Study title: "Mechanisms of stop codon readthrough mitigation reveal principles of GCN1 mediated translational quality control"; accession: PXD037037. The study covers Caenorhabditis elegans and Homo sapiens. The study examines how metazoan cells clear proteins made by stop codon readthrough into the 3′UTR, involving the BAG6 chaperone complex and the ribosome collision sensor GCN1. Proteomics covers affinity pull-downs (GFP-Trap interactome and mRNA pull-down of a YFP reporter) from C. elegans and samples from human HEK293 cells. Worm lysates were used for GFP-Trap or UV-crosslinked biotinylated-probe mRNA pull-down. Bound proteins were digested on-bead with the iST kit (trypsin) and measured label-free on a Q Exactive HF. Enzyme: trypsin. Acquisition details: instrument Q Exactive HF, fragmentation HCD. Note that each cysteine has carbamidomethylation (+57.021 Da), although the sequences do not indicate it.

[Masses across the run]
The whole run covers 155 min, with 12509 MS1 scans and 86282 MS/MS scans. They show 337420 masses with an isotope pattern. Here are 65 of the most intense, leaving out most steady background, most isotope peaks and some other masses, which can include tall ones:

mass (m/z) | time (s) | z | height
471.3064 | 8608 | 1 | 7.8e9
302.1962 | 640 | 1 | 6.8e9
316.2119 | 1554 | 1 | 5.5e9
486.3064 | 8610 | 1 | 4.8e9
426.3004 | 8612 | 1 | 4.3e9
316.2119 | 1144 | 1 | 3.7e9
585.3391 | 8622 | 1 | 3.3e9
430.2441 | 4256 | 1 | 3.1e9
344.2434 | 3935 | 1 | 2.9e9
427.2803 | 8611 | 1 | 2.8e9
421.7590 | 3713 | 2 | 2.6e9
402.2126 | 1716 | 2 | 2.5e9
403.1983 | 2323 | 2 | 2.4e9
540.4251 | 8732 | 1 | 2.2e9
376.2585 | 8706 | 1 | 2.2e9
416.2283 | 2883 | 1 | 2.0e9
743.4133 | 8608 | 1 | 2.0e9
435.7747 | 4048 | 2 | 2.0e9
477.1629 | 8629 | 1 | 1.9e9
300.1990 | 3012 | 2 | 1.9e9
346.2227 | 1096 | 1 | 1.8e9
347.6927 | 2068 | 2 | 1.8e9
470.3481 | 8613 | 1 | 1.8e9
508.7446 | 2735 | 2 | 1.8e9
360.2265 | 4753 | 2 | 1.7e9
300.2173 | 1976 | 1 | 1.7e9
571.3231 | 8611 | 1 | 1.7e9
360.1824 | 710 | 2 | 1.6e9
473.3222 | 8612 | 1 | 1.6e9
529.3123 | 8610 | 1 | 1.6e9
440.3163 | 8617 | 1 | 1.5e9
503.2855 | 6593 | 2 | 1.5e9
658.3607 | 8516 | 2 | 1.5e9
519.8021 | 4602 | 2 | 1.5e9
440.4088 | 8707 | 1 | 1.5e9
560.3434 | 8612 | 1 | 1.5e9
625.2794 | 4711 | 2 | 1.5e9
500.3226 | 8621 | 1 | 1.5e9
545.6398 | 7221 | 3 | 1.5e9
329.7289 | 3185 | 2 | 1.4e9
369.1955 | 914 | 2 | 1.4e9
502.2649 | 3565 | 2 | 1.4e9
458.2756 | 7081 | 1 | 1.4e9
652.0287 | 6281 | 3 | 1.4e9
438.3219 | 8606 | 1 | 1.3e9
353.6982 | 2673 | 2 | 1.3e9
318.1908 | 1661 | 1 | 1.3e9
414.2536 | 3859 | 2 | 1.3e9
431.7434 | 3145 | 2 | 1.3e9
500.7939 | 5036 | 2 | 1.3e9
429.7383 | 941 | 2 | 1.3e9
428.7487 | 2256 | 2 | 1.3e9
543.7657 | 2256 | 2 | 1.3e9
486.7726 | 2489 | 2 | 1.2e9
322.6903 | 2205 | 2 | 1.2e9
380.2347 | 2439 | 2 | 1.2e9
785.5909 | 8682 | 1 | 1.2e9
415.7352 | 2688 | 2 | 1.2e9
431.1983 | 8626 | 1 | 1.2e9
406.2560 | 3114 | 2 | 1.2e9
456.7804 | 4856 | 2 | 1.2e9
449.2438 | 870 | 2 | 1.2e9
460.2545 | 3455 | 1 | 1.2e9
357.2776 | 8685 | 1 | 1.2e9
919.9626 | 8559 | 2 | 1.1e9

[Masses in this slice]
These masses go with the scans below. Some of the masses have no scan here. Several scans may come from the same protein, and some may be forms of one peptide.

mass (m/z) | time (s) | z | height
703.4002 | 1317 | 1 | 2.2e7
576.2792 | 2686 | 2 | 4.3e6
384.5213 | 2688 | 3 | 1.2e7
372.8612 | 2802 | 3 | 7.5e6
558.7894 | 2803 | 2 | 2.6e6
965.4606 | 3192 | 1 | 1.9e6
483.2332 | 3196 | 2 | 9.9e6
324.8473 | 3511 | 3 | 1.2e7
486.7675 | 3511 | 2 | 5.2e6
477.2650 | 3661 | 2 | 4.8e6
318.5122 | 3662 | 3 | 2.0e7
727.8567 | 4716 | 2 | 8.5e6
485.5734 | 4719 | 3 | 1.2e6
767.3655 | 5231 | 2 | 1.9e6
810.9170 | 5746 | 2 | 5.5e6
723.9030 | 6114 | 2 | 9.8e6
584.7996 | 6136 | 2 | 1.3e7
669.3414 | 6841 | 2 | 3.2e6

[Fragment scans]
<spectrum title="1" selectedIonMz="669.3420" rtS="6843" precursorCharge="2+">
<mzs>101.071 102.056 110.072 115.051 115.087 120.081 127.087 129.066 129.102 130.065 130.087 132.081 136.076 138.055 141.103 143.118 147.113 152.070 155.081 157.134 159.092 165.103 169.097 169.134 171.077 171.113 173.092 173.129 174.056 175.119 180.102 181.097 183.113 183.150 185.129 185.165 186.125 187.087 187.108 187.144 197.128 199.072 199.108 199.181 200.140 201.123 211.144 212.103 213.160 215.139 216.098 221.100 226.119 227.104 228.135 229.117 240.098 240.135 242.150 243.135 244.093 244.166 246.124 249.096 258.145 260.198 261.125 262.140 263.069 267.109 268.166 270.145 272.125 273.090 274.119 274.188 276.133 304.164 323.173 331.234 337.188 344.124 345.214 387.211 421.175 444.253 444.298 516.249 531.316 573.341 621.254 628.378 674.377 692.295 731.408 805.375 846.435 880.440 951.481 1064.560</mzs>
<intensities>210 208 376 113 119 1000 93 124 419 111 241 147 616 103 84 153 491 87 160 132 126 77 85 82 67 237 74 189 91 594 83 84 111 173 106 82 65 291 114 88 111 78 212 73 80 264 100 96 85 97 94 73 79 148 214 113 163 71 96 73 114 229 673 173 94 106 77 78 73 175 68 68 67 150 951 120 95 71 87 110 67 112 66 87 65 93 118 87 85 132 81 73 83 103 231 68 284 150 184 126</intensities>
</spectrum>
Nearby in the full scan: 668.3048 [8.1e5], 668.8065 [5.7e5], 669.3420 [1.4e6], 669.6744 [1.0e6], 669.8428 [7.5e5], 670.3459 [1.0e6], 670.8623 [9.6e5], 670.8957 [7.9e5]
Putative peptide: SWLAGYEAEAIK (0.99)
From: Inactive angiotensin-converting enzyme-related protein (acn-1, Q18581)
What each peak is: 147.113 y1 | 260.198 y2 | 331.234 y3 | 531.316 y5 | 880.440 y8 | 951.481 y9 | 1064.560 y10 | 274.119 b2 | 129.102 y1-H2O | 130.087 y1-NH3 | 246.124 a2 | 242.150 internal LAG | 272.125 internal AEA | 421.175 internal AGYE | 102.056 imm. E | 136.076 imm. Y | 159.092 imm. W

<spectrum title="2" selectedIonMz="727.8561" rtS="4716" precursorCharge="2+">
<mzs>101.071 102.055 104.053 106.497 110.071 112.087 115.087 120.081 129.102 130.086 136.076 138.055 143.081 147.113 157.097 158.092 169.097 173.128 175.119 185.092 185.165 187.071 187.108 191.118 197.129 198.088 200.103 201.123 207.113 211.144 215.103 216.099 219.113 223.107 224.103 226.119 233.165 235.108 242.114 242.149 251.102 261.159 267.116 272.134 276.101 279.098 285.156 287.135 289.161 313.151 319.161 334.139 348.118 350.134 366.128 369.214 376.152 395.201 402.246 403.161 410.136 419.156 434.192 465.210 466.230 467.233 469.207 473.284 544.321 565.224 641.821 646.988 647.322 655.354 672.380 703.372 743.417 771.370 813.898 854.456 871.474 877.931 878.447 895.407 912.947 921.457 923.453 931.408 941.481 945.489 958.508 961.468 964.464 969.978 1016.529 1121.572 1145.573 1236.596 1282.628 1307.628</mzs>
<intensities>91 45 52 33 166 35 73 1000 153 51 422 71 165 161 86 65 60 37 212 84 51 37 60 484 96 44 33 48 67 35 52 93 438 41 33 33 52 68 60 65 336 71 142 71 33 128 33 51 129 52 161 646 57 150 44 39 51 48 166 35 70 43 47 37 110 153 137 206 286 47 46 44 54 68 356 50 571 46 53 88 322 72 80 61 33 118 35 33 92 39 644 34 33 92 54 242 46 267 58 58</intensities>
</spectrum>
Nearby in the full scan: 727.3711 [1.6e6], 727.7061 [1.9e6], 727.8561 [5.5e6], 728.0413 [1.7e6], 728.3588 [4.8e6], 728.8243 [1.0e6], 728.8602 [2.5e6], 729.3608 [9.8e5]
Putative peptide: FADYSQAQAALNR (0.99)
From: Inactive angiotensin-converting enzyme-related protein (acn-1, Q18581)
What each peak is: 175.119 y1 | 289.161 y2 | 402.246 y3 | 473.284 y4 | 544.321 y5 | 672.380 y6 | 743.417 y7 | 871.474 y8 | 958.508 y9 | 1121.572 y10 | 1236.596 y11 | 1307.628 y12 | 219.113 b2 | 334.139 b3 | 158.092 y1-NH3 | 272.134 y2-NH3 | 655.354 y6-NH3 | 854.456 y8-NH3 | 941.481 y9-NH3 | 191.118 a2 | 115.087 internal AA-CO | 143.081 internal AA | 187.071 internal AD | 198.088 internal SQ-H2O | 200.103 internal QA | 216.099 internal SQ | 223.107 internal YS-CO | 251.102 internal YS | 279.098 internal DY | 287.135 internal SQA | 348.118 internal DYS-H2O | 350.134 internal ADY | 366.128 internal DYS | 101.071 imm. Q | 112.087 imm. R-NH3 | 120.081 imm. F | 136.076 imm. Y

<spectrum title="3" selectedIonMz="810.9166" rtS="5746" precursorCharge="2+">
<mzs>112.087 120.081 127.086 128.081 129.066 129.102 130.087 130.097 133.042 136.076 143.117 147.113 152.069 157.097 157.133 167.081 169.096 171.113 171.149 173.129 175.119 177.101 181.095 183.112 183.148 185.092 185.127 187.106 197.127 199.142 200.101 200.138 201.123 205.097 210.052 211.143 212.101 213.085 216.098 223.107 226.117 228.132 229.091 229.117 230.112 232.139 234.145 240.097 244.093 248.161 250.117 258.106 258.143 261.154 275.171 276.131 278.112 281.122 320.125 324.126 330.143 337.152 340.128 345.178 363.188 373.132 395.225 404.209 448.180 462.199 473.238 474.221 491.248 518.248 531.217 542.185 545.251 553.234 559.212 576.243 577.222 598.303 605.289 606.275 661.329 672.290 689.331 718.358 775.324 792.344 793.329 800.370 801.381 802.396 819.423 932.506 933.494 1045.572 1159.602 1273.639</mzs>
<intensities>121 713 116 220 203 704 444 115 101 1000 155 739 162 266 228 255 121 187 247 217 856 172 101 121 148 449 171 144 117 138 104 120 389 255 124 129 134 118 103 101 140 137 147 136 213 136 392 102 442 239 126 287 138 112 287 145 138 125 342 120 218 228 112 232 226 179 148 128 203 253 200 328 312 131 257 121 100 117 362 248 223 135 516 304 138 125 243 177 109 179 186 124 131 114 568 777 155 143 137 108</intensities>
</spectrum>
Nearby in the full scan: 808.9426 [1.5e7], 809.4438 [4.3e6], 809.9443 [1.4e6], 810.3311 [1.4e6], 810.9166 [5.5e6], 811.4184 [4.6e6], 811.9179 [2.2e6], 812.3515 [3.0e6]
Putative peptide: PSYNNIITISNEGAK (0.99)
From: Inactive angiotensin-converting enzyme-related protein (acn-1, Q18581)
What each peak is: 147.113 y1 | 275.171 y3 | 404.209 y4 | 605.289 y6 | 819.423 y8 | 932.506 y9 | 185.092 b2 | 462.199 b4 | 576.243 b5 | 689.331 b6 | 129.102 y1-H2O | 130.087 y1-NH3 | 200.138 y2-H2O | 201.123 y2-NH3 | 258.143 y3-NH3 | 167.081 b2-H2O | 330.143 b3-H2O | 559.212 b5-NH3 | 672.290 b6-NH3 | 157.097 a2 | 661.329 a6 | 136.076 imm. Y

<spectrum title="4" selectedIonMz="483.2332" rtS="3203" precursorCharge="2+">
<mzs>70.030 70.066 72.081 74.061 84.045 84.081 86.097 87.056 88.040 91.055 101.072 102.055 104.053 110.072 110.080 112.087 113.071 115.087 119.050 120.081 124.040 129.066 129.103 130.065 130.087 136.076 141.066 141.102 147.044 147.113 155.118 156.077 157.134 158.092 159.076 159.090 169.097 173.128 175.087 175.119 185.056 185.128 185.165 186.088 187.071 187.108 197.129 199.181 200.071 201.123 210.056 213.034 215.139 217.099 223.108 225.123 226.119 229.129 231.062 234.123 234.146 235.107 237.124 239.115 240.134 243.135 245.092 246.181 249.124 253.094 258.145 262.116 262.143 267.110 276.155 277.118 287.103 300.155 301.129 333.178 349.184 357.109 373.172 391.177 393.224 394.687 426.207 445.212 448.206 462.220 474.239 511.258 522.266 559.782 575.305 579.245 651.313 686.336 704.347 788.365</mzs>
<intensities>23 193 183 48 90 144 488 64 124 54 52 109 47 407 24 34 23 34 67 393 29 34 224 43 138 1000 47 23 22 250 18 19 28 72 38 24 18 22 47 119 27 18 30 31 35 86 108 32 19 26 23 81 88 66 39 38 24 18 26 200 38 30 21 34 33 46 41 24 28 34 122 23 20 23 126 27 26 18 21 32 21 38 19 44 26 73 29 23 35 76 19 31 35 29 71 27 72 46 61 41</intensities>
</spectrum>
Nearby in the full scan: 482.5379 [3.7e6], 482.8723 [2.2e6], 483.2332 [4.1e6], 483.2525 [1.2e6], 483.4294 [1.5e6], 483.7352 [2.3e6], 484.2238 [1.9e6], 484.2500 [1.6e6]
Putative peptide: NFELADEK (0.99)
From: Methionine aminopeptidase 2 (map-2, H1UBK1) (or a close relative)
What each peak is: 147.113 y1 | 276.155 y2 | 391.177 y3 | 462.220 y4 | 575.305 y5 | 704.347 y6 | 426.207 y7++ | 262.116 b2 | 129.103 y1-H2O | 130.087 y1-NH3 | 258.145 y2-H2O | 373.172 y3-H2O | 686.336 y6-H2O | 245.092 b2-NH3 | 87.056 a1 | 234.123 a2 | 300.155 internal LAD | 84.045 imm. E-H2O | 84.081 imm. K-NH3 | 86.097 imm. L/I | 88.040 imm. D | 102.055 imm. E | 120.081 imm. F

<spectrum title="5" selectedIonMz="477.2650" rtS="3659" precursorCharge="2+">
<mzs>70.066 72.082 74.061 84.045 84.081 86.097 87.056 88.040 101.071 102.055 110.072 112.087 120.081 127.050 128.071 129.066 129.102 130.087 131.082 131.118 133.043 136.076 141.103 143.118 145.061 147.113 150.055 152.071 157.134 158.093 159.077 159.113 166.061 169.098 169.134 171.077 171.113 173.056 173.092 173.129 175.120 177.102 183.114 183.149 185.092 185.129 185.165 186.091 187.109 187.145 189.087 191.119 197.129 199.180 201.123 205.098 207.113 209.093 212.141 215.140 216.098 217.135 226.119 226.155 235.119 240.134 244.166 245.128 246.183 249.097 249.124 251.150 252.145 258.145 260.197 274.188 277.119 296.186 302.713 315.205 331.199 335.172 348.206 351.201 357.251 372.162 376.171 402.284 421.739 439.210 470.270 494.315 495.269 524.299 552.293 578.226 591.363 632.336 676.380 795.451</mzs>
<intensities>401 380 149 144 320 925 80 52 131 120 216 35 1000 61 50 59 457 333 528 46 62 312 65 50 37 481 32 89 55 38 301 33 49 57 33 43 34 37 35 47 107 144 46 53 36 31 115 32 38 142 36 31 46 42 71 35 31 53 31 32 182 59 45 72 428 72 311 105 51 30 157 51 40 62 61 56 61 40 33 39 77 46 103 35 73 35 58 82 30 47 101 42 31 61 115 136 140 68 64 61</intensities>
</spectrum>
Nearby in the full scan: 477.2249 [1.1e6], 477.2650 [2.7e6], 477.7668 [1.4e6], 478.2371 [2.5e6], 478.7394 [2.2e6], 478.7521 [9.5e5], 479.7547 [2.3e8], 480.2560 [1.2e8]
Putative peptide: SAGFPHLPK (0.99)
From: Inactive angiotensin-converting enzyme-related protein (acn-1, Q18581)
What each peak is: 147.113 y1 | 244.166 y2 | 357.251 y3 | 494.315 y4 | 591.363 y5 | 296.186 y5++ | 795.451 y7 | 159.077 b2 | 216.098 b3 | 129.102 y1-H2O | 130.087 y1-NH3 | 226.155 y2-H2O | 131.082 a2 | 101.071 internal AG-CO | 129.066 internal AG | 177.102 internal GF-CO | 205.098 internal GF | 217.135 internal FP-CO | 235.119 internal PH | 245.128 internal FP | 251.150 internal HL | 348.206 internal PHL | 439.210 internal GFPH | 495.269 internal FPHL | 70.066 imm. P | 84.081 imm. K-NH3 | 86.097 imm. L/I | 110.072 imm. H | 120.081 imm. F

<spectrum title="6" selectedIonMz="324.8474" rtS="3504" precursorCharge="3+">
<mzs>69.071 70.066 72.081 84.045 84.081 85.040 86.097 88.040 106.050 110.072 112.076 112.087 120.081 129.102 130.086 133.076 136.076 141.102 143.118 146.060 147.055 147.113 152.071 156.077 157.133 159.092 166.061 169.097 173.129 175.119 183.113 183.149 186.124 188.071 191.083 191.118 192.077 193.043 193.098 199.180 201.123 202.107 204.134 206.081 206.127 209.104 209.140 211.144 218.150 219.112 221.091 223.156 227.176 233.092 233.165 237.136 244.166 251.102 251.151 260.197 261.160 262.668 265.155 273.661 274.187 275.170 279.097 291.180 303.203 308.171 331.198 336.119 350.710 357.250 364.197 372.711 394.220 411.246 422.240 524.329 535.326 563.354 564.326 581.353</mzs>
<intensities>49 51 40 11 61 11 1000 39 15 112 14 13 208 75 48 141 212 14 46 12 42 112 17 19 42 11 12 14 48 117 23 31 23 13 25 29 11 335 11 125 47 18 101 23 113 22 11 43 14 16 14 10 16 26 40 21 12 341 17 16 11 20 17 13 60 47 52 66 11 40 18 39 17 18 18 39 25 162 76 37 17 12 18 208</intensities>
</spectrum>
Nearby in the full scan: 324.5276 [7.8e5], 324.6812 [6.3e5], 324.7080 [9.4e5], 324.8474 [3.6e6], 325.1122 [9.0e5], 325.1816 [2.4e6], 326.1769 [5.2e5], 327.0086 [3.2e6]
Putative peptide: IDYGIHVR (0.99)
From: Methionine aminopeptidase 2 (map-2, H1UBK1)
What each peak is: 175.119 y1 | 274.187 y2 | 411.246 y3 | 206.127 y3++ | 524.329 y4 | 262.668 y4++ | 581.353 y5 | 291.180 y5++ | 372.711 y6++ | 394.220 y3-NH3 | 564.326 y5-NH3 | 364.197 y6-NH3++ | 201.123 a2 | 193.098 internal YG-CO | 209.140 internal HV-CO | 221.091 internal YG | 223.156 internal IH-CO | 237.136 internal HV | 251.102 internal DY-CO | 251.151 internal IH | 279.097 internal DY | 308.171 internal GIH | 336.119 internal DYG | 72.081 imm. V | 86.097 imm. L/I | 88.040 imm. D | 110.072 imm. H | 112.087 imm. R-NH3 | 136.076 imm. Y

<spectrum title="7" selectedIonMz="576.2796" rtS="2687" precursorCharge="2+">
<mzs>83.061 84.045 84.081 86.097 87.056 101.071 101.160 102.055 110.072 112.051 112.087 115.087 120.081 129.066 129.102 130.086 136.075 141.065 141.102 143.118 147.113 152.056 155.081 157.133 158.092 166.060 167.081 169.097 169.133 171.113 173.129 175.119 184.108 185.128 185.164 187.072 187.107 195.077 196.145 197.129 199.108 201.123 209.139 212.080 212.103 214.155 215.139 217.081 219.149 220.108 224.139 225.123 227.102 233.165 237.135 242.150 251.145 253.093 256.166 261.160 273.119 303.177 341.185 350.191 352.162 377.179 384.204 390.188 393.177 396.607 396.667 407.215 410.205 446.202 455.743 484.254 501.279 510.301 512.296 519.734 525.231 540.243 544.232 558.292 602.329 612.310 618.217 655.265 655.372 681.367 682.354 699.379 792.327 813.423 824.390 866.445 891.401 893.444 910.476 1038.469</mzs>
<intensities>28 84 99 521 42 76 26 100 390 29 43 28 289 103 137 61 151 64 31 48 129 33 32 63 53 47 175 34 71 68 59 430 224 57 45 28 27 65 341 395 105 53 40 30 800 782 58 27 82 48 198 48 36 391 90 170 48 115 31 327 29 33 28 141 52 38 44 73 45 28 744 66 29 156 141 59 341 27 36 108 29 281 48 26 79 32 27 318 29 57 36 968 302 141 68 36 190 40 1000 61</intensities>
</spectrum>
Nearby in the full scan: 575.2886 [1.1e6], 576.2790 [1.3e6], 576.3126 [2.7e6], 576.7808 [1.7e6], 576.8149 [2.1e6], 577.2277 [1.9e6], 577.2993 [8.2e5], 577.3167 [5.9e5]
Putative peptide: IFVHDYSDR (0.99)
From: MICOS complex subunit MIC60-2 (immt-2, Q9XXN2)
What each peak is: 175.119 y1 | 377.179 y3 | 540.243 y4 | 655.265 y5 | 792.327 y6 | 396.667 y6++ | 891.401 y7 | 446.202 y7++ | 1038.469 y8 | 519.734 y8++ | 261.160 b2 | 612.310 b5 | 158.092 y1-NH3 | 273.119 y2-NH3 | 233.165 a2 | 352.162 internal VHD | 384.204 internal FVH | 86.097 imm. L/I | 110.072 imm. H | 112.087 imm. R-NH3 | 120.081 imm. F | 136.075 imm. Y

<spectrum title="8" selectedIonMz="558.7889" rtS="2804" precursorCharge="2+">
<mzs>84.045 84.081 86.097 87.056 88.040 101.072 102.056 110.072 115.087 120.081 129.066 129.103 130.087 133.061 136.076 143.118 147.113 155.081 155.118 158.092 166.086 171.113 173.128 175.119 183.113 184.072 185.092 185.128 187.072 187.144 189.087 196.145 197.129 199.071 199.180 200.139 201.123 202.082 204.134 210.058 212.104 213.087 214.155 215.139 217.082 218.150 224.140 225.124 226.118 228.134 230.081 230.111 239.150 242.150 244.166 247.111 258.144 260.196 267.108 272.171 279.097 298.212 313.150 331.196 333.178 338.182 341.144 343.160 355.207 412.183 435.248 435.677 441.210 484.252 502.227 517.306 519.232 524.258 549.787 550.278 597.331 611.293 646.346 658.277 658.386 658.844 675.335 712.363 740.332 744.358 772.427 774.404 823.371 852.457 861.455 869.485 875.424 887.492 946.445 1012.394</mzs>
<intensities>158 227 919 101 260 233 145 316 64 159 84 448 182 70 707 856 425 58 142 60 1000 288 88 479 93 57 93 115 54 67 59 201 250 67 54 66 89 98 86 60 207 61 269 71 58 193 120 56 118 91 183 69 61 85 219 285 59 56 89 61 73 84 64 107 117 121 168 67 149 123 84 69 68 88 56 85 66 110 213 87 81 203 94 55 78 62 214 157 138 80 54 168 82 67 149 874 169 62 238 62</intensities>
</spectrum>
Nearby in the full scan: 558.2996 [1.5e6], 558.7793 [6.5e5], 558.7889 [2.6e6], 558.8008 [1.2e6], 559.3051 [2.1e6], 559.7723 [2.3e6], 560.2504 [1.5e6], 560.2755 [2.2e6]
Putative peptide: QLYDIEHAK (0.99)
From: MICOS complex subunit MIC60-2 (immt-2, Q9XXN2)
What each peak is: 147.113 y1 | 218.150 y2 | 355.207 y3 | 484.252 y4 | 597.331 y5 | 712.363 y6 | 875.424 y7 | 242.150 b2 | 129.103 y1-H2O | 130.087 y1-NH3 | 200.139 y2-H2O | 201.123 y2-NH3 | 338.182 y3-NH3 | 224.140 b2-H2O | 225.124 b2-NH3 | 502.227 b4-H2O | 744.358 b6-H2O | 441.210 b7-H2O++ | 101.072 a1 | 214.155 a2 | 549.787 precursor-H2O++ | 550.278 precursor-NH3++ | 84.045 imm. E-H2O | 84.081 imm. K-NH3 | 86.097 imm. L/I | 88.040 imm. D | 102.056 imm. E | 110.072 imm. H | 136.076 imm. Y

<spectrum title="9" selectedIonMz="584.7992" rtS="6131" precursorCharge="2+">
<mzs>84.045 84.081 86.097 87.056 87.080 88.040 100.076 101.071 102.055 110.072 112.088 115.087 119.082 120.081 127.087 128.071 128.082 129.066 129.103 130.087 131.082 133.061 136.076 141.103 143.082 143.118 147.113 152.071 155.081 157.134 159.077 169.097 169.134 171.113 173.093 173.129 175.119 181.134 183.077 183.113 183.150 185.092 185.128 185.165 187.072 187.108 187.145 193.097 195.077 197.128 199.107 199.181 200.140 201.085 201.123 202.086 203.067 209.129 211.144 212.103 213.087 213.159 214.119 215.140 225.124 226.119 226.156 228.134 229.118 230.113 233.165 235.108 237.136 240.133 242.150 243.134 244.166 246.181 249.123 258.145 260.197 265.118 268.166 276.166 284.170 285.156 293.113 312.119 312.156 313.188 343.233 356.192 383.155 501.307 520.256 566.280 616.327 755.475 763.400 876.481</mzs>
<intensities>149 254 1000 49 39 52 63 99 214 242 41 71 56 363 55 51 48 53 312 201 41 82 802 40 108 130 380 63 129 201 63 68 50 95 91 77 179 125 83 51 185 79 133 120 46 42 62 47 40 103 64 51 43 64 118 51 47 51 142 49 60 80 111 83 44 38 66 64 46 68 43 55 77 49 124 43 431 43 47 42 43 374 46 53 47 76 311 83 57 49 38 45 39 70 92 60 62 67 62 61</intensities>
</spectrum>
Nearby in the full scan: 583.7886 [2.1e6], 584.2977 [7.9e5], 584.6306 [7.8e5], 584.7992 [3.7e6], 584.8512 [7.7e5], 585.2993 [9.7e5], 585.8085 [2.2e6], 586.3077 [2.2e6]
Putative peptide: YELFDGTVPK (0.99)
From: Inactive angiotensin-converting enzyme-related protein (acn-1, Q18581)
What each peak is: 147.113 y1 | 244.166 y2 | 343.233 y3 | 501.307 y5 | 616.327 y6 | 763.400 y7 | 876.481 y8 | 293.113 b2 | 129.103 y1-H2O | 130.087 y1-NH3 | 226.156 y2-H2O | 242.150 y5-H2O++ | 265.118 a2 | 240.133 internal GTV-H2O | 258.145 internal GTV | 84.045 imm. E-H2O | 84.081 imm. K-NH3 | 86.097 imm. L/I | 88.040 imm. D | 102.055 imm. E | 120.081 imm. F | 136.076 imm. Y

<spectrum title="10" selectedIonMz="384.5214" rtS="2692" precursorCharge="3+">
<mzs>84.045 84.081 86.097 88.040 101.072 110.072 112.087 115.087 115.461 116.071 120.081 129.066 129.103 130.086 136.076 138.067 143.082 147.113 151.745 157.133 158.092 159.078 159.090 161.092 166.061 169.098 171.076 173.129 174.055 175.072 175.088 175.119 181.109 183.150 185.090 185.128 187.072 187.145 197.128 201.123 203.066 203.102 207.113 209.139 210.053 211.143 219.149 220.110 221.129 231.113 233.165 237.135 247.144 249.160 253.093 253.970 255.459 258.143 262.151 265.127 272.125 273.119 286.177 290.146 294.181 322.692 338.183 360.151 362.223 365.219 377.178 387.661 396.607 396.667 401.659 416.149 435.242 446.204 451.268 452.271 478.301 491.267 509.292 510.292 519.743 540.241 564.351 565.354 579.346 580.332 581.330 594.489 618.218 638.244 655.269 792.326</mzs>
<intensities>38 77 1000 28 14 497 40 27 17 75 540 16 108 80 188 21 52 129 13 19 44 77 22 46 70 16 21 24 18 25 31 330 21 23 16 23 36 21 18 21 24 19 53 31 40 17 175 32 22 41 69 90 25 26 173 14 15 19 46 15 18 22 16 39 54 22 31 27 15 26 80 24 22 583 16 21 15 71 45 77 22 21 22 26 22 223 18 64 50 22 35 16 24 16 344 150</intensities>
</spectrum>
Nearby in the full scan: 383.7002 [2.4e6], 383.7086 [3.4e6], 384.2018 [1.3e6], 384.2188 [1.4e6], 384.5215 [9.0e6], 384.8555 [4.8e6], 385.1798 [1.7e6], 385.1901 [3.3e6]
Same neutral mass as scan 7, at another charge and at about the same time. The peaks in common include scan 7's y1, y3, y4, y5, y6, y6++ and y7++.
Putative peptide: IFVHDYSDR (0.99)
From: MICOS complex subunit MIC60-2 (immt-2, Q9XXN2)
What each peak is: 175.119 y1 | 290.146 y2 | 377.178 y3 | 540.241 y4 | 655.269 y5 | 792.326 y6 | 396.667 y6++ | 446.204 y7++ | 158.092 y1-NH3 | 273.119 y2-NH3 | 360.151 y3-NH3 | 638.244 y5-NH3 | 387.661 y6-H2O++ | 233.165 a2 | 175.072 internal SD-CO | 203.066 internal SD | 209.139 internal VH-CO | 219.149 internal FV-CO | 237.135 internal VH | 247.144 internal FV | 253.093 internal HD | 86.097 imm. L/I | 88.040 imm. D | 110.072 imm. H | 112.087 imm. R-NH3 | 120.081 imm. F | 136.076 imm. Y

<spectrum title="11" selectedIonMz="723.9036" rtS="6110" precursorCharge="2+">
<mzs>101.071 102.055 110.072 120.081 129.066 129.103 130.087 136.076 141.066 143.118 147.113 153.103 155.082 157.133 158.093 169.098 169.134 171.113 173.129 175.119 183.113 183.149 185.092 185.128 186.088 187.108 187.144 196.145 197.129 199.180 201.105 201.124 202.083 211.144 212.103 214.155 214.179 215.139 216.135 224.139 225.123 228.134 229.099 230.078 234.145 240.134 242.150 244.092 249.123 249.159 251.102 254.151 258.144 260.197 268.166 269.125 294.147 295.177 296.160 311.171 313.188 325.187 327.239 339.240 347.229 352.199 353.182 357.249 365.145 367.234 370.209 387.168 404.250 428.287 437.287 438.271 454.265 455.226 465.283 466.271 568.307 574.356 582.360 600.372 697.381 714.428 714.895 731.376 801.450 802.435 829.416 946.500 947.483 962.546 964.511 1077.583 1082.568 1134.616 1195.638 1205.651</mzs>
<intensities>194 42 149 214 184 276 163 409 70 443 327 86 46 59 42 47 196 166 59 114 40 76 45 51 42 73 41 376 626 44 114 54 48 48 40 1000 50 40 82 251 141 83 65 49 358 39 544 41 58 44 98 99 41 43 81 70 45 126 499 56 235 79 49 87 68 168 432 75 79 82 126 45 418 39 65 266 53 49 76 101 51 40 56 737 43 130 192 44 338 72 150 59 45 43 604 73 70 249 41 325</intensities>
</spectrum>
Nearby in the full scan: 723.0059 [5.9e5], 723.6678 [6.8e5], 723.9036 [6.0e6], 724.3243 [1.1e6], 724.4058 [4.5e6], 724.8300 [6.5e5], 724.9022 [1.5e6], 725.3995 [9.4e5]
Putative peptide: QLAGIYSNPVGLSK (0.99)
From: Inactive angiotensin-converting enzyme-related protein (acn-1, Q18581)
What each peak is: 147.113 y1 | 234.145 y2 | 347.229 y3 | 404.250 y4 | 600.372 y6 | 801.450 y8 | 964.511 y9 | 1134.616 y11 | 1205.651 y12 | 242.150 b2 | 313.188 b3 | 370.209 b4 | 129.103 y1-H2O | 130.087 y1-NH3 | 216.135 y2-H2O | 582.360 y6-H2O | 946.500 y9-H2O | 947.483 y9-NH3 | 224.139 b2-H2O | 225.123 b2-NH3 | 295.177 b3-H2O | 296.160 b3-NH3 | 352.199 b4-H2O | 353.182 b4-NH3 | 465.283 b5-H2O | 466.271 b5-NH3 | 829.416 b8-H2O | 1082.568 b11-H2O | 1195.638 b12-H2O | 101.071 a1 | 214.155 a2 | 714.895 precursor-H2O++ | 129.066 internal AG | 143.118 internal GI-CO | 157.133 internal LA-CO | 169.134 internal PV-CO | 171.113 internal GI | 173.129 internal LS-CO | 183.113 internal LS-H2O | 185.128 internal LA | 197.129 internal PV | 201.124 internal LS | 202.083 internal SN | 212.103 internal NP | 240.134 internal GLS-H2O | 251.102 internal YS | 254.151 internal PVG | 258.144 internal GLS | 311.171 internal NPV | 365.145 internal YSN | 367.234 internal PVGL | 454.265 internal PVGLS | 136.076 imm. Y

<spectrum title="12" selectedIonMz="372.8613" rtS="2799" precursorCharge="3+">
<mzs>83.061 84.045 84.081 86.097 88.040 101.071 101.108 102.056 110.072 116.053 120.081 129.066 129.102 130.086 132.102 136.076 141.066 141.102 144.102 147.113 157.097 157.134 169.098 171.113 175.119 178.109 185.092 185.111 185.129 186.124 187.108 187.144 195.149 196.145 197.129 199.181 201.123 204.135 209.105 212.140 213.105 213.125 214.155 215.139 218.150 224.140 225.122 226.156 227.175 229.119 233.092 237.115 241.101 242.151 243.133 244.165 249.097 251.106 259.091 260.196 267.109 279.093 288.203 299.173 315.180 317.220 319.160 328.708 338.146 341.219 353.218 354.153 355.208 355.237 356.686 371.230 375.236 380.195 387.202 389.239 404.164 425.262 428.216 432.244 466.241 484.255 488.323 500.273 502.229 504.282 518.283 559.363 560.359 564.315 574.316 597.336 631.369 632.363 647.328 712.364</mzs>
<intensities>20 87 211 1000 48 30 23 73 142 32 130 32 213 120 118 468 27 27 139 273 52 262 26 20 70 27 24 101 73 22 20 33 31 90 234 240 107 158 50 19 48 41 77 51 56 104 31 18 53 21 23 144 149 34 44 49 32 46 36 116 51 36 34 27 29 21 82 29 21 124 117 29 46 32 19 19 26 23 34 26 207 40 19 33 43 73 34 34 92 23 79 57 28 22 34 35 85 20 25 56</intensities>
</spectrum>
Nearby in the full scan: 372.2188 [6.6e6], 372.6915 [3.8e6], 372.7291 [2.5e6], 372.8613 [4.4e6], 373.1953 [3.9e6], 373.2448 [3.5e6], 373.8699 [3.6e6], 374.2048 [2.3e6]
The same neutral mass as scan 8, at another charge and at about the same time. Recurring here: that scan's b2, y1, y2, y3, y4, y5 and y6.
Putative peptide: QLYDIEHAK (0.99)
From: MICOS complex subunit MIC60-2 (immt-2, Q9XXN2)
What each peak is: 147.113 y1 | 218.150 y2 | 355.208 y3 | 178.109 y3++ | 484.255 y4 | 597.336 y5 | 299.173 y5++ | 712.364 y6 | 356.686 y6++ | 242.151 b2 | 129.102 y1-H2O | 130.086 y1-NH3 | 201.123 y2-NH3 | 466.241 y4-H2O | 224.140 b2-H2O | 225.122 b2-NH3 | 387.202 b3-H2O | 502.229 b4-H2O | 101.071 a1 | 214.155 a2 | 338.146 internal EHA | 380.195 internal IEH | 84.045 imm. E-H2O | 84.081 imm. K-NH3 | 86.097 imm. L/I | 88.040 imm. D | 101.108 imm. K | 102.056 imm. E | 110.072 imm. H | 136.076 imm. Y

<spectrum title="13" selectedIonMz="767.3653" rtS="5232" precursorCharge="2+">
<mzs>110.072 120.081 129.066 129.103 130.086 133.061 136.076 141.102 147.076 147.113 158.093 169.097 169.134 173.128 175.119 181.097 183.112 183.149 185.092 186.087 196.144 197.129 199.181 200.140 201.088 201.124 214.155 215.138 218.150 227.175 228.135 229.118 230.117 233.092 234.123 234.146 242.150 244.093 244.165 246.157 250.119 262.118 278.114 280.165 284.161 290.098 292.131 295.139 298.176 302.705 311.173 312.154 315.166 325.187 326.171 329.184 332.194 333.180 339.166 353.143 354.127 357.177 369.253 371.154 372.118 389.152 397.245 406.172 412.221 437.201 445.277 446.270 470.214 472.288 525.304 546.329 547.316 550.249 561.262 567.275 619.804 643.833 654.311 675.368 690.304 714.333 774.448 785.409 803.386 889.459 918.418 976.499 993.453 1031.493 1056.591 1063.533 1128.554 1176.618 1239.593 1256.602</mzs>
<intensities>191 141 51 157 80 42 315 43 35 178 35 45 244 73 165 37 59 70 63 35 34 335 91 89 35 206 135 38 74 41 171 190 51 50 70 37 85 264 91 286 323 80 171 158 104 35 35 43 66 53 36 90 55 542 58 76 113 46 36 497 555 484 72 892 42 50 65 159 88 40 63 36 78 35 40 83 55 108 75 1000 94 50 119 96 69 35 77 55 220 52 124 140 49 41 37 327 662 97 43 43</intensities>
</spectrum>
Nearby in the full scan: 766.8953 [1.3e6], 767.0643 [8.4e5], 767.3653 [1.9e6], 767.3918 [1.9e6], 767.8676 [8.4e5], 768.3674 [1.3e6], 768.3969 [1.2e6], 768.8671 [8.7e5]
Putative peptide: NYQPIDLEAEDAR (0.99)
From: Hemicentin (him-4, G5EG33)
What each peak is: 175.119 y1 | 246.157 y2 | 561.262 y5 | 690.304 y6 | 803.386 y7 | 918.418 y8 | 1031.493 y9 | 1128.554 y10 | 1256.602 y11 | 278.114 b2 | 406.172 b3 | 158.093 y1-NH3 | 1239.593 y11-NH3 | 619.804 y11-H2O++ | 389.152 b3-NH3 | 250.119 a2 | 326.171 internal PID | 136.076 imm. Y

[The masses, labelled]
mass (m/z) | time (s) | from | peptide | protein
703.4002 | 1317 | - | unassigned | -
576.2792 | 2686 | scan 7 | IFVHDYSDR | immt-2
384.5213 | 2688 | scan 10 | IFVHDYSDR | immt-2
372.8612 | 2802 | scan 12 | QLYDIEHAK | immt-2
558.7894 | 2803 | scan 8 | QLYDIEHAK | immt-2
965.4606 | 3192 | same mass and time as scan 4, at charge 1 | NFELADEK | map-2 (or a close relative)
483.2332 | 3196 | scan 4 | NFELADEK | map-2 (or a close relative)
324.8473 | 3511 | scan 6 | IDYGIHVR | map-2
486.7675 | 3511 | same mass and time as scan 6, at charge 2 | IDYGIHVR | map-2
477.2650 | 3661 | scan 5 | SAGFPHLPK | acn-1
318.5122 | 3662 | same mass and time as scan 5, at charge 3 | SAGFPHLPK | acn-1
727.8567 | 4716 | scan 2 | FADYSQAQAALNR | acn-1
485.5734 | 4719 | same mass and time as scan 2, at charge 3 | FADYSQAQAALNR | acn-1
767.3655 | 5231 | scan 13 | NYQPIDLEAEDAR | him-4
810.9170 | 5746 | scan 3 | PSYNNIITISNEGAK | acn-1
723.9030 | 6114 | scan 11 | QLAGIYSNPVGLSK | acn-1
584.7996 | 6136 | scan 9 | YELFDGTVPK | acn-1
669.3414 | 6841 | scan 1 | SWLAGYEAEAIK | acn-1

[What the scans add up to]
- Scans 1, 2, 3, 5, 9 and 11: 6 peptides of Inactive angiotensin-converting enzyme-related protein (acn-1, Q18581). These scans cover residues 183-194, 269-281, 333-347, 400-413, 474-482 and 620-629 of its 906 residues.
- Scans 4 and 6: 2 peptides of Methionine aminopeptidase 2 (map-2, H1UBK1). These scans cover residues 238-245 and 374-381 of its 468 residues. 1 of the peptides could also come from a close relative.
- Scans 7, 8, 10 and 12: 2 peptides of MICOS complex subunit MIC60-2 (immt-2, Q9XXN2). These scans cover residues 275-283 and 407-415 of its 654 residues.